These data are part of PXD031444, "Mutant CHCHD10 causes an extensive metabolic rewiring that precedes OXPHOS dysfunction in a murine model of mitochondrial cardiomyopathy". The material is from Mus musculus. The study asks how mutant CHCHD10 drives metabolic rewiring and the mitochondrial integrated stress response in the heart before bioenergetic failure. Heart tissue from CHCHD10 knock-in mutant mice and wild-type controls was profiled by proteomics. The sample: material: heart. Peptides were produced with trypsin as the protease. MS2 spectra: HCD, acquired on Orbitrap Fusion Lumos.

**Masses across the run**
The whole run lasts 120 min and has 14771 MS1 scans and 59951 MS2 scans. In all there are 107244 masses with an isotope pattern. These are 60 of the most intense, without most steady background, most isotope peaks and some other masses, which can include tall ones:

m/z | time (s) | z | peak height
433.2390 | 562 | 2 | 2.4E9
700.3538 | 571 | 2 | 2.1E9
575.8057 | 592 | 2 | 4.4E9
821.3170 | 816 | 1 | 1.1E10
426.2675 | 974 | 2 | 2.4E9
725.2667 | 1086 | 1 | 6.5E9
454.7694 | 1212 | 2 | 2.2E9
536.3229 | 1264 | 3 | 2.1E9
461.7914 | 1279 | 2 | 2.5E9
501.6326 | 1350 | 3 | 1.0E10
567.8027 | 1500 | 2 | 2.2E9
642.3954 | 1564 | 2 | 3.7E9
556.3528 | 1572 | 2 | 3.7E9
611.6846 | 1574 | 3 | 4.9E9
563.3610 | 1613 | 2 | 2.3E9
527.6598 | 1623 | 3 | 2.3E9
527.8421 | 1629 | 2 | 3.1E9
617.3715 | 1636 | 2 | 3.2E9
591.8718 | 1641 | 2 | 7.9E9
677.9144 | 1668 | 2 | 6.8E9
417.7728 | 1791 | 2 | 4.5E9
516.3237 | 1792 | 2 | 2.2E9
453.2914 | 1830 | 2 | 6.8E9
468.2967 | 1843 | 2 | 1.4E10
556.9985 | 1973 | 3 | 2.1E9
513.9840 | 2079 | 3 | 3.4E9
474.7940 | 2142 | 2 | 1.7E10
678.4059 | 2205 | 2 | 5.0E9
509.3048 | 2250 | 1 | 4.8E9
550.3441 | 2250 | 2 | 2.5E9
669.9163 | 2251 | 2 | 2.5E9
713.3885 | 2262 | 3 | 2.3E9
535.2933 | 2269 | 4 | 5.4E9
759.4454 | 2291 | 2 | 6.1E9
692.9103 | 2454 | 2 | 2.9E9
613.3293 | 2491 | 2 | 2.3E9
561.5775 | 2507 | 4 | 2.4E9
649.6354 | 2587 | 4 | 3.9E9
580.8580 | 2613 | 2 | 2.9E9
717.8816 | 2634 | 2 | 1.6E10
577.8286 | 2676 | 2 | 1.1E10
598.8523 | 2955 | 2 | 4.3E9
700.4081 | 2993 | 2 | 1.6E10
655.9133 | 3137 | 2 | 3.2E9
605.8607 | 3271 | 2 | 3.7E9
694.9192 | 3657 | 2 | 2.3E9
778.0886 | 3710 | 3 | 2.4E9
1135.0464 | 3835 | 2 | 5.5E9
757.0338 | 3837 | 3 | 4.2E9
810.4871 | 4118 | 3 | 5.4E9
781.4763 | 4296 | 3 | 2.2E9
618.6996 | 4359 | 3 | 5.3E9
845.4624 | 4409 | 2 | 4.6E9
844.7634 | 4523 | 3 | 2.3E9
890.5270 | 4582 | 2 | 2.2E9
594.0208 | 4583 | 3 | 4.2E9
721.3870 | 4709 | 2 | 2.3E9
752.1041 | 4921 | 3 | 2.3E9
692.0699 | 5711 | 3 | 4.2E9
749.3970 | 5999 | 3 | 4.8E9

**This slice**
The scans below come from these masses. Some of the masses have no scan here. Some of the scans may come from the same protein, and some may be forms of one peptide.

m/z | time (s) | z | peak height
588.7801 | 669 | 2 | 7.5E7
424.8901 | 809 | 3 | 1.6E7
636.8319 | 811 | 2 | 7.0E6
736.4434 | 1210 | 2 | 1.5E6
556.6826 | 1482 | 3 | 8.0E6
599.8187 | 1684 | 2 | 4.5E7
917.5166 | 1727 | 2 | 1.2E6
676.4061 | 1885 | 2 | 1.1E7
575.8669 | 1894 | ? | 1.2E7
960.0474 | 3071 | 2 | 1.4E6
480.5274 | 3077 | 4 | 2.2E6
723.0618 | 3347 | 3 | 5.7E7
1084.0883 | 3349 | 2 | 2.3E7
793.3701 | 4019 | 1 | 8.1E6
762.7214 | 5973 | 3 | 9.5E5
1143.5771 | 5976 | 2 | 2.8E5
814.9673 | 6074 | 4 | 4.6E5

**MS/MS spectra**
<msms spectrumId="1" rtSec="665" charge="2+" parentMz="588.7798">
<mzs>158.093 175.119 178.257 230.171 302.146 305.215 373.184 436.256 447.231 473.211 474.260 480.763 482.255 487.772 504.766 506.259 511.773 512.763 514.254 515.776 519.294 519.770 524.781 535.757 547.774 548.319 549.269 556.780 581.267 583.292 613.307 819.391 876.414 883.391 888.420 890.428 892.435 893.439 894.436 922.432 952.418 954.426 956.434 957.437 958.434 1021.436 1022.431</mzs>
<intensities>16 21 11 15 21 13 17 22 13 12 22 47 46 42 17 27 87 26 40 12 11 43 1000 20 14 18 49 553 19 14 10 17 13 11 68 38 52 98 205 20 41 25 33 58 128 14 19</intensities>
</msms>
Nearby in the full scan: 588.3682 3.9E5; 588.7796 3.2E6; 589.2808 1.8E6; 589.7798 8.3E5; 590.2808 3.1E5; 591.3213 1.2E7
Annotated peaks: 175.119 -> y1 | 447.231 -> y4 | 436.256 -> b1 | 583.292 -> b2 | 158.093 -> y1-NH3 | 302.146 -> y3-NH3 | 519.294 -> b2-CH4SO | 556.780 -> p-CH4SO++ | 305.215 -> intact tag
Candidate sequences:
  [TMTpro]-MM[Oxidation]M[Oxidation]QSGR, probability 85%
  [TMTpro]-M[Oxidation]MM[Oxidation]QSGR, probability 5%
Too few site-determining ions to place the modification firmly.

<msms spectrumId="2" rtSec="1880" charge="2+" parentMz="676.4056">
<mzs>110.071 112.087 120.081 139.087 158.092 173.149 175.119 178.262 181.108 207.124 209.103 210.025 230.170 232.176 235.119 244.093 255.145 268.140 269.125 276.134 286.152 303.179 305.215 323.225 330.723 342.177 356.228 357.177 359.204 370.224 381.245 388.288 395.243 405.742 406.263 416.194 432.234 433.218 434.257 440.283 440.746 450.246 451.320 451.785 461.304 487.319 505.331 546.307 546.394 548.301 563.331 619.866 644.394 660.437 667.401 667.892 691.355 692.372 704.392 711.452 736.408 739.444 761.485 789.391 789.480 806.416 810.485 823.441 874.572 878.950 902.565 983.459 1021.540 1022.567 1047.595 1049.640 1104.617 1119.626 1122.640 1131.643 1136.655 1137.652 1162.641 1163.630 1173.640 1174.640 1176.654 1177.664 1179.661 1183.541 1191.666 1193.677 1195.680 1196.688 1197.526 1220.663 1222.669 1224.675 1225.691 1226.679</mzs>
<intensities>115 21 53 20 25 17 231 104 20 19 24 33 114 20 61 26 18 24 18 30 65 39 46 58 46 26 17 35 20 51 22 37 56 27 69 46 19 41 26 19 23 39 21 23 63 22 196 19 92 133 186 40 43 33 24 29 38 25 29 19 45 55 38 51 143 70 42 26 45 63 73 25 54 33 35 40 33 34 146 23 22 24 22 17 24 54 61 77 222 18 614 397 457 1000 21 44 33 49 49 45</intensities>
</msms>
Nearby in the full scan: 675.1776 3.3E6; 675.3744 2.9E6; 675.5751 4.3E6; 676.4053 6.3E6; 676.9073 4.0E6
Annotated peaks: 175.119 -> y1 | 303.179 -> y2 | 450.246 -> y3 | 563.331 -> y4 | 692.372 -> y5 | 806.416 -> y6 | 619.866 -> y7++ | 546.394 -> b2 | 660.437 -> b3 | 789.480 -> b4 | 395.243 -> b4++ | 902.565 -> b5 | 451.785 -> b5++ | 1049.640 -> b6 | 158.092 -> y1-NH3 | 286.152 -> y2-NH3 | 432.234 -> y3-H2O | 433.218 -> y3-NH3 | 546.307 -> y4-NH3 | 789.391 -> y6-NH3 | 761.485 -> a4 | 874.572 -> a5 | 667.401 -> p-H2O++ | 667.892 -> p-NH3++ | 112.087 -> imm. R-NH3 | 120.081 -> imm. F | 305.215 -> intact tag
Candidate sequences:
  LK[TMTpro]NELFQR, probability 99%

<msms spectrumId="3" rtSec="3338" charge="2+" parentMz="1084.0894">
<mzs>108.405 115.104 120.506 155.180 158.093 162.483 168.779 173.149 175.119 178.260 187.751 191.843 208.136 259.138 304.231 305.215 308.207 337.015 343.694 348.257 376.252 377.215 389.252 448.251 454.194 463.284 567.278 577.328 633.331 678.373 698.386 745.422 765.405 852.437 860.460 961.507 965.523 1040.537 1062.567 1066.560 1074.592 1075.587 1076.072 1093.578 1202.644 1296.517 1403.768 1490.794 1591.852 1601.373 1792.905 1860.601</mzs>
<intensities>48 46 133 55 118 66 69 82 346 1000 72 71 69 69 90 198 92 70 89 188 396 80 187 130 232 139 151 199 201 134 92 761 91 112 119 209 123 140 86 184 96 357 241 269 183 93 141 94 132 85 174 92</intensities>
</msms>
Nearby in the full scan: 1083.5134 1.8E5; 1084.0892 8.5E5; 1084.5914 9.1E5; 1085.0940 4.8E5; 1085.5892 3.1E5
Annotated peaks: 175.119 -> y1 | 377.215 -> y3 | 448.251 -> y4 | 633.331 -> y6 | 860.460 -> y8 | 961.507 -> y9 | 1074.592 -> y10 | 1202.644 -> y11 | 376.252 -> b1 | 463.284 -> b2 | 577.328 -> b3 | 678.373 -> b4 | 765.405 -> b5 | 852.437 -> b6 | 965.523 -> b7 | 1093.578 -> b8 | 158.093 -> y1-NH3 | 259.138 -> y2-NH3 | 348.257 -> a1 | 305.215 -> intact tag
Candidate sequences:
  [TMTpro]-ASNTSSLQITNIANATTR, probability 99%

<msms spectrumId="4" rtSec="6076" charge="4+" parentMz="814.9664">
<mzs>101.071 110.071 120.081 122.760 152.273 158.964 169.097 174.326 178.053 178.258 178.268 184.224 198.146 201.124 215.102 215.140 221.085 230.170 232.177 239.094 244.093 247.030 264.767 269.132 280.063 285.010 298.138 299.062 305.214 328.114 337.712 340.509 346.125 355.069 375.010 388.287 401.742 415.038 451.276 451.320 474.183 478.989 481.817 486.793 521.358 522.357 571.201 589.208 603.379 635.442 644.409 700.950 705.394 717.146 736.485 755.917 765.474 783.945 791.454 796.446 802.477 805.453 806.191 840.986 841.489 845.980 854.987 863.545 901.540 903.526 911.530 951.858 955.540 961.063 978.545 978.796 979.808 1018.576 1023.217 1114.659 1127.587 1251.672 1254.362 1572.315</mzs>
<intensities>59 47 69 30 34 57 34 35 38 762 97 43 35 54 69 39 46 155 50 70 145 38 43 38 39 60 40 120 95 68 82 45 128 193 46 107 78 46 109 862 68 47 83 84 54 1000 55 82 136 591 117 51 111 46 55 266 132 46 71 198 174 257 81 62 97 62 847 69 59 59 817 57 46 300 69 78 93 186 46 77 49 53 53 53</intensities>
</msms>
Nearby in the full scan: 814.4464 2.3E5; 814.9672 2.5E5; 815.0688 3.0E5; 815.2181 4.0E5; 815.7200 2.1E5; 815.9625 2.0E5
Annotated peaks: 451.320 -> y1 | 522.357 -> y2 | 635.442 -> y3 | 863.545 -> y5 | 603.379 -> b4 | 802.477 -> b6 | 901.540 -> b7 | 1114.659 -> b10 | 705.394 -> b13++ | 755.917 -> b14++ | 805.453 -> b15++ | 854.987 -> b16++ | 911.530 -> b17++ | 961.063 -> b18++ | 1018.576 -> b19++ | 796.446 -> b15-H2O++ | 845.980 -> b16-H2O++ | 201.124 -> internal TV | 215.102 -> internal VD | 244.093 -> internal DQ | 328.114 -> internal TED-H2O | 346.125 -> internal TED | 474.183 -> internal DQTE | 101.071 -> imm. Q | 110.071 -> imm. H | 305.214 -> intact tag
Candidate sequences:
  [TMTpro]-GAGIAQVAAATGHTVVLVDQTEDILAK[TMTpro], probability 99%

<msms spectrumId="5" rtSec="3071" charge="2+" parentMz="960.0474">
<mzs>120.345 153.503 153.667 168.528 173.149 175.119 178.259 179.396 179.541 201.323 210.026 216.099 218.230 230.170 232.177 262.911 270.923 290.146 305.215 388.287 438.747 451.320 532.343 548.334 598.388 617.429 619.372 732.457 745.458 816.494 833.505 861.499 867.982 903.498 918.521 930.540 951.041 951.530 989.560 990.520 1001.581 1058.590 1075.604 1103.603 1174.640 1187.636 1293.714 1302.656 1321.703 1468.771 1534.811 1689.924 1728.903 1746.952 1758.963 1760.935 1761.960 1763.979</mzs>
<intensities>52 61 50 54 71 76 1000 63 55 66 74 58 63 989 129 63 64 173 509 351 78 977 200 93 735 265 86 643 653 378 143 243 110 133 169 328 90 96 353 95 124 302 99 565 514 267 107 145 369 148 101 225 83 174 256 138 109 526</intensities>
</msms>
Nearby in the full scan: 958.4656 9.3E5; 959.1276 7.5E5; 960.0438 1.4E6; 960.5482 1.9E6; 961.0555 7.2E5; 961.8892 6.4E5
Annotated peaks: 451.320 -> y1 | 598.388 -> y2 | 745.458 -> y3 | 816.494 -> y4 | 930.540 -> y5 | 1001.581 -> y6 | 1058.590 -> y7 | 1187.636 -> y8 | 1302.656 -> y9 | 867.982 -> y10++ | 903.498 -> y11++ | 617.429 -> b3 | 732.457 -> b4 | 861.499 -> b5 | 918.521 -> b6 | 989.560 -> b7 | 1103.603 -> b8 | 1174.640 -> b9 | 1321.703 -> b10 | 1468.771 -> b11 | 833.505 -> a5 | 1075.604 -> a8 | 1293.714 -> a10 | 951.041 -> p-H2O++ | 951.530 -> p-NH3++ | 548.334 -> internal K[TMTpro]D | 619.372 -> internal AK[TMTpro]D | 305.215 -> intact tag
Candidate sequences:
  IAK[TMTpro]DEGANAFFK[TMTpro], probability 99%

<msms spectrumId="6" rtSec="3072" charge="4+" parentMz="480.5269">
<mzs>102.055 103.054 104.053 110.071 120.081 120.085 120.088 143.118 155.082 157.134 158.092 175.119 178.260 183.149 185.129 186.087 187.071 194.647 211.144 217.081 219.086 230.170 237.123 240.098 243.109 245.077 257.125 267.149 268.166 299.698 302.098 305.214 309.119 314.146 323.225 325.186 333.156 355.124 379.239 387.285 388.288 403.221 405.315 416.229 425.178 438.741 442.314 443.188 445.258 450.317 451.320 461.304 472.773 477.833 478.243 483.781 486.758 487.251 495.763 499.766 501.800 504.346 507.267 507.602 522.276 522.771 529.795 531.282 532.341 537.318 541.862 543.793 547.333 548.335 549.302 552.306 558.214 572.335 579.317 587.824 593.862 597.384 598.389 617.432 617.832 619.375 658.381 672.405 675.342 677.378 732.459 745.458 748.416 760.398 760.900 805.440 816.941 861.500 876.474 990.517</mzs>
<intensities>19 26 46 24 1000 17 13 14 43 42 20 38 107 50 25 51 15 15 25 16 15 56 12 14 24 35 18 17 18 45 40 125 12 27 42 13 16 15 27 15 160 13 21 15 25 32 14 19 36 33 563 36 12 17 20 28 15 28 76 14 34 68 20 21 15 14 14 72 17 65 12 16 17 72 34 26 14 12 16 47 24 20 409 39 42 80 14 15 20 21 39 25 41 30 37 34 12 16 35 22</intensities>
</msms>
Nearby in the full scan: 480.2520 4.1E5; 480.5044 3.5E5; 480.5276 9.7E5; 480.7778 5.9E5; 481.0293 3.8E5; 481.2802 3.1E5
The same neutral mass as scan 5, at another charge and at about the same time. The peaks in common include that scan's b3, b4, b5, y1, y2 and y3.
Annotated peaks: 451.320 -> y1 | 598.389 -> y2 | 299.698 -> y2++ | 745.458 -> y3 | 185.129 -> b2 | 617.432 -> b3 | 732.459 -> b4 | 861.500 -> b5 | 552.306 -> b8++ | 587.824 -> b9++ | 543.793 -> b8-NH3++ | 157.134 -> a2 | 158.092 -> internal AN-CO | 186.087 -> internal AN | 187.071 -> internal EG | 217.081 -> internal DE-CO | 243.109 -> internal GAN | 245.077 -> internal DE | 257.125 -> internal ANA | 302.098 -> internal DEG | 314.146 -> internal GANA | 333.156 -> internal NAF | 504.346 -> internal AK[TMTpro] | 548.335 -> internal K[TMTpro]D | 619.375 -> internal AK[TMTpro]D | 677.378 -> internal K[TMTpro]DE | 748.416 -> internal AK[TMTpro]DE | 102.055 -> imm. E | 120.081 -> imm. F | 305.214 -> intact tag
Candidate sequences:
  IAK[TMTpro]DEGANAFFK[TMTpro], probability 99%

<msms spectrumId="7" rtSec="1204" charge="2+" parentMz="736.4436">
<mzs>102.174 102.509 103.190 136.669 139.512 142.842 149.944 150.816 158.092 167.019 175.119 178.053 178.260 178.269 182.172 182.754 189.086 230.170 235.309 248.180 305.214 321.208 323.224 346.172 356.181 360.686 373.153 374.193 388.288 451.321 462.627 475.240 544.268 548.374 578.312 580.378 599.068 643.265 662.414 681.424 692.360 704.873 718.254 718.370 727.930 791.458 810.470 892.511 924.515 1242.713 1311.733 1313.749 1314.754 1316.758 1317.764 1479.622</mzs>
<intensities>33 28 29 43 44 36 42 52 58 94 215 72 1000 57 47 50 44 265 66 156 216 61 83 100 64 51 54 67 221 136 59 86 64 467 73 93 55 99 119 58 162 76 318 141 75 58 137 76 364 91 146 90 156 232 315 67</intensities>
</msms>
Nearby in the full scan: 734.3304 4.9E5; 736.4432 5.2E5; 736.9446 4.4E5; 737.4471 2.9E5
Annotated peaks: 451.321 -> y1 | 548.374 -> y2 | 662.414 -> y3 | 791.458 -> y4 | 892.511 -> y5 | 580.378 -> b2 | 681.424 -> b3 | 810.470 -> b4 | 924.515 -> b5 | 727.930 -> p-NH3++ | 305.214 -> intact tag
Candidate sequences:
  K[TMTpro]FTENPK[TMTpro], probability 65%

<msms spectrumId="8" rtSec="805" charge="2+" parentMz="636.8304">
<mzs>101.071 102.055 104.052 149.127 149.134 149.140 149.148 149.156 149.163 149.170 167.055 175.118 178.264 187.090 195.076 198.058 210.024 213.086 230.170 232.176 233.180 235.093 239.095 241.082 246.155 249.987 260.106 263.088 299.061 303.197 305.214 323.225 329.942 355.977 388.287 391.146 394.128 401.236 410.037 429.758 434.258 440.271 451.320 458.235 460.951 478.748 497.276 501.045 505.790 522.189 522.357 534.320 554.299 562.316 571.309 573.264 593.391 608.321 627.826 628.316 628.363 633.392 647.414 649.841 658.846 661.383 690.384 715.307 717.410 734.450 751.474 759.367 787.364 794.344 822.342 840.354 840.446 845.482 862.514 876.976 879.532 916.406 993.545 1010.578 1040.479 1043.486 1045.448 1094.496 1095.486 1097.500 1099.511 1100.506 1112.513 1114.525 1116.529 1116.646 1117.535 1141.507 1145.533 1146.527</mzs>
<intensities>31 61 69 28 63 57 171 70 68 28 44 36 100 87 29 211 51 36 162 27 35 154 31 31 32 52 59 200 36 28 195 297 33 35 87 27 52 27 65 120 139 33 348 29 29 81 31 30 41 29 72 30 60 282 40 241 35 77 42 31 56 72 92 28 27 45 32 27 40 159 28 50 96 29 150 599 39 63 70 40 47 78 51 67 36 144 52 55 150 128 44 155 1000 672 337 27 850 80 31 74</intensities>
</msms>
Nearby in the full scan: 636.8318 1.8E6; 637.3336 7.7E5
Annotated peaks: 451.320 -> y1 | 751.474 -> y4 | 879.532 -> y5 | 440.271 -> y5++ | 1010.578 -> y6 | 505.790 -> y6++ | 571.309 -> y7++ | 263.088 -> b2 | 394.128 -> b3 | 522.189 -> b4 | 822.342 -> b7 | 647.414 -> y3-NH3 | 734.450 -> y4-NH3 | 862.514 -> y5-NH3 | 993.545 -> y6-NH3 | 497.276 -> y6-NH3++ | 235.093 -> a2 | 794.344 -> a7 | 627.826 -> p-H2O++ | 628.316 -> p-NH3++ | 101.071 -> imm. Q | 104.052 -> imm. M | 305.214 -> intact tag
Candidate sequences:
  MMMQSGRK[TMTpro], probability 98%

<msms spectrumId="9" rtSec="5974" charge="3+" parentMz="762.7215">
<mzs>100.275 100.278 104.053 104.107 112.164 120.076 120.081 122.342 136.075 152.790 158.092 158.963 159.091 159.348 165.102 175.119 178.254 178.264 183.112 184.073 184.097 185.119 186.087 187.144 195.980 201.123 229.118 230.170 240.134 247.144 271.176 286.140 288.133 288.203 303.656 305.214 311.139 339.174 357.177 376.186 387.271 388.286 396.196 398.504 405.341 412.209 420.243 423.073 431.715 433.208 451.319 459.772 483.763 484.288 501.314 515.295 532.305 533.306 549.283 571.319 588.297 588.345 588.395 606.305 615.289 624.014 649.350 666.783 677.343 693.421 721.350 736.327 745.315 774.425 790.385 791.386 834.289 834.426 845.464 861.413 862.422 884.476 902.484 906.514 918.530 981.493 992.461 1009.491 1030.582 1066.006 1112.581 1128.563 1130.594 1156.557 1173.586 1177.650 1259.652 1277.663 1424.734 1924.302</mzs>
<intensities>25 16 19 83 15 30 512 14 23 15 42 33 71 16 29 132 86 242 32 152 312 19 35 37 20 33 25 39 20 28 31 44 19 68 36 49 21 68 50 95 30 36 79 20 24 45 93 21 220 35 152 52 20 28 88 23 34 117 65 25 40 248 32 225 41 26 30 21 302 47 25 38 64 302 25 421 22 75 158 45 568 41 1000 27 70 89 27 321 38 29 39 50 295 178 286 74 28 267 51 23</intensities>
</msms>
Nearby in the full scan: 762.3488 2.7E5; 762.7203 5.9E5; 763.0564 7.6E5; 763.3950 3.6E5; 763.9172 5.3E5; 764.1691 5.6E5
Annotated peaks: 175.119 -> y1 | 288.203 -> y2 | 387.271 -> y3 | 501.314 -> y4 | 588.345 -> y5 | 774.425 -> y6 | 845.464 -> y7 | 902.484 -> y8 | 1130.594 -> y9 | 1277.663 -> y10 | 1424.734 -> y11 | 420.243 -> b1 | 549.283 -> b2 | 606.305 -> b3 | 677.343 -> b4 | 791.386 -> b5 | 862.422 -> b6 | 1009.491 -> b7 | 1156.557 -> b8 | 721.350 -> b10++ | 158.092 -> y1-NH3 | 271.176 -> y2-NH3 | 484.288 -> y4-NH3 | 571.319 -> y5-NH3 | 884.476 -> y8-H2O | 1112.581 -> y9-H2O | 1259.652 -> y10-H2O | 588.297 -> b3-H2O | 992.461 -> b7-NH3 | 649.350 -> a4 | 834.426 -> a6 | 981.493 -> a7 | 1128.563 -> a8 | 186.087 -> internal AN | 286.140 -> internal K[Succinyl]G | 357.177 -> internal K[Succinyl]GA | 376.186 -> internal FK[Succinyl] | 433.208 -> internal FK[Succinyl]G | 120.081 -> imm. F | 159.091 -> imm. W | 305.214 -> intact tag
Candidate sequences:
  [TMTpro]-DEGANAFFK[Succinyl]GAWSNVLR, probability 90%

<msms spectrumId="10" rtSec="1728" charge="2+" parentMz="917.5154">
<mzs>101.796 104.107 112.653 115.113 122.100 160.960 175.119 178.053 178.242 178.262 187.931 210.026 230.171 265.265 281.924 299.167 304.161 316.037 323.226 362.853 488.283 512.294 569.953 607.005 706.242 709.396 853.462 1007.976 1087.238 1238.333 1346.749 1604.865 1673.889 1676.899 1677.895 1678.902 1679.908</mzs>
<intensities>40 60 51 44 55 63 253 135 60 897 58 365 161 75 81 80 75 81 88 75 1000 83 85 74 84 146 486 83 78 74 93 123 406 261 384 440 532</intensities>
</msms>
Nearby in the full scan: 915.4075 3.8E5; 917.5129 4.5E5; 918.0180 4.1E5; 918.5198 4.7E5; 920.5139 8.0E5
Annotated peaks: -
Candidate sequences: none found

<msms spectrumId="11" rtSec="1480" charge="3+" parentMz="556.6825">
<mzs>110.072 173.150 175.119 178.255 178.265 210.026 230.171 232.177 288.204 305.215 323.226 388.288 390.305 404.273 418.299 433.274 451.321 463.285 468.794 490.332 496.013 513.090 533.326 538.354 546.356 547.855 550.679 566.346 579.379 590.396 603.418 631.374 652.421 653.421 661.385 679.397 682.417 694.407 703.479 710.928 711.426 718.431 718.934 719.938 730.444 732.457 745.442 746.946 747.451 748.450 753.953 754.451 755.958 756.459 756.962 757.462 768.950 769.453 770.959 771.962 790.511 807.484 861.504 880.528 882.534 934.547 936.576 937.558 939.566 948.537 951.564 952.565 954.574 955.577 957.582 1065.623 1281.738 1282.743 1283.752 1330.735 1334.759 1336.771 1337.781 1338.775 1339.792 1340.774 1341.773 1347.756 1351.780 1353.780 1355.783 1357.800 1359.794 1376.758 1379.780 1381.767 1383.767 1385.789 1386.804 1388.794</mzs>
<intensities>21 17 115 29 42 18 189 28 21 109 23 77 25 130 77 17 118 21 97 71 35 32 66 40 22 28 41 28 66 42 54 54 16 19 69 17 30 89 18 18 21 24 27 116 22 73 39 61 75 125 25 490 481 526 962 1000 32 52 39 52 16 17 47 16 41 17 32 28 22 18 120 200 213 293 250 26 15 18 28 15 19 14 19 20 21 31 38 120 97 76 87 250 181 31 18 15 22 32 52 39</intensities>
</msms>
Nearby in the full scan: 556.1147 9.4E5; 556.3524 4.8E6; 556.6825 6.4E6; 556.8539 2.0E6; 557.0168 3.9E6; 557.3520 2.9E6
Annotated peaks: 175.119 -> y1 | 404.273 -> y4++ | 936.576 -> y5 | 468.794 -> y5++ | 1065.623 -> y6 | 490.332 -> b2 | 603.418 -> b3 | 732.457 -> b4 | 861.504 -> b5 | 948.537 -> b6 | 590.396 -> y2-NH3 | 703.479 -> y3-NH3 | 790.511 -> y4-NH3 | 550.679 -> p-H2O+++ | 305.215 -> intact tag
Candidate sequences:
  K[TMTpro]GIEESLK[TMTpro]R, probability 80%

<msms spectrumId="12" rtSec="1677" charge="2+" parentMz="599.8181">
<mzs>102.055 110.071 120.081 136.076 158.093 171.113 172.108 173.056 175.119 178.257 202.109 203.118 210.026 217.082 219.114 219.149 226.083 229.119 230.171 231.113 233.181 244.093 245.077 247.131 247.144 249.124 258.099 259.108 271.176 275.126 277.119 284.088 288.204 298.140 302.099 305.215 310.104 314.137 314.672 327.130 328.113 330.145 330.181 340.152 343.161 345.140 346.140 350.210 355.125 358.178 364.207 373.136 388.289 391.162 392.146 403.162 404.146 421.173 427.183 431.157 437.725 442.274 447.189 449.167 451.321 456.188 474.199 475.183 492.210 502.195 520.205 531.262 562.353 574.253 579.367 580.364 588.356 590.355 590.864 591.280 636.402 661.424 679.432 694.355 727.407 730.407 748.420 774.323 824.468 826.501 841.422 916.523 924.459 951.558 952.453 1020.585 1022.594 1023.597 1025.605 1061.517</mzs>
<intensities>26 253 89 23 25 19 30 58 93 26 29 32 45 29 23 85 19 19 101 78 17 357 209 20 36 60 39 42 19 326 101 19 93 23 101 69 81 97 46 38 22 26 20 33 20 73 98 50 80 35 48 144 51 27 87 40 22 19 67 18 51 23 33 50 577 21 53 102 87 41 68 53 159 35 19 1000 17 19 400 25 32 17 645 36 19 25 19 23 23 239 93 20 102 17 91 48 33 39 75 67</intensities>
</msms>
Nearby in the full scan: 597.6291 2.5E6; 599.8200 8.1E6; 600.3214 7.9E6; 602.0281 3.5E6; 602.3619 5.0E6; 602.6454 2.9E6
Annotated peaks: 451.321 -> y1 | 580.364 -> y2 | 679.432 -> y3 | 826.501 -> y4 | 244.093 -> b3 | 373.136 -> b4 | 520.205 -> b5 | 562.353 -> y2-H2O | 661.424 -> y3-H2O | 226.083 -> b3-H2O | 355.125 -> b4-H2O | 502.195 -> b5-H2O | 345.140 -> a4 | 492.210 -> a5 | 173.056 -> internal GD | 217.082 -> internal DE-CO | 219.149 -> internal FV-CO | 229.119 -> internal VE | 245.077 -> internal DE | 247.144 -> internal FV | 249.124 -> internal EF-CO | 259.108 -> internal EF-H2O | 277.119 -> internal EF | 284.088 -> internal GDE-H2O | 302.099 -> internal GDE | 392.146 -> internal DEF | 449.167 -> internal GDEF | 102.055 -> imm. E | 120.081 -> imm. F | 305.215 -> intact tag
Candidate sequences:
  AGDEFVEK[TMTpro], probability 98%

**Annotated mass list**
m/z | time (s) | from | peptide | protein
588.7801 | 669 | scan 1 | [TMTpro]-MM[Oxidation]M[Oxidation]QSGR (site uncertain) | Slc25a4 (or a close relative)
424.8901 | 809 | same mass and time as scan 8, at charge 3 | MMMQSGRK[TMTpro] | Slc25a4 (or a close relative)
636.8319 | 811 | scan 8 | MMMQSGRK[TMTpro] | Slc25a4 (or a close relative)
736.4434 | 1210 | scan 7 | K[TMTpro]FTENPK[TMTpro] (uncertain) | Hadh, if the peptide is right
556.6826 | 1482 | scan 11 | K[TMTpro]GIEESLK[TMTpro]R (uncertain) | Hadh, if the peptide is right
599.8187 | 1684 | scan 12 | AGDEFVEK[TMTpro] | Hadh
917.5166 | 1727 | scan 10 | no label | -
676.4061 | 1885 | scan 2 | LK[TMTpro]NELFQR | Hadh
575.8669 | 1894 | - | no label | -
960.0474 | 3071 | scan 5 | IAK[TMTpro]DEGANAFFK[TMTpro] | Slc25a4
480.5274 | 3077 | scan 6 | IAK[TMTpro]DEGANAFFK[TMTpro] | Slc25a4
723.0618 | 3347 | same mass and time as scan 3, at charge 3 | [TMTpro]-ASNTSSLQITNIANATTR | Hadh
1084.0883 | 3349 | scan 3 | [TMTpro]-ASNTSSLQITNIANATTR | Hadh
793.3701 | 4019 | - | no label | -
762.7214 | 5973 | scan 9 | [TMTpro]-DEGANAFFK[Succinyl]GAWSNVLR | Slc25a4
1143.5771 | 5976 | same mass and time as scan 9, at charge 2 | [TMTpro]-DEGANAFFK[Succinyl]GAWSNVLR | Slc25a4
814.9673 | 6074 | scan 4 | [TMTpro]-GAGIAQVAAATGHTVVLVDQTEDILAK[TMTpro] | Hadh

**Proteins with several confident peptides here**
- Scans 1, 5, 6, 8 and 9: 4 peptides of ADP/ATP translocase 1 (Slc25a4, P48962). These scans cover residues 238-245 and 261-280 of its 298 residues. 2 of the peptides could also come from a close relative.
- Scans 2, 3, 4 and 12: 4 peptides of Hydroxyacyl-coenzyme A dehydrogenase, mitochondrial (Hadh, Q61425). These scans cover residues 39-65, 88-95, 126-133 and 145-162 of its 314 residues. Scans 7 and 11 may belong here too.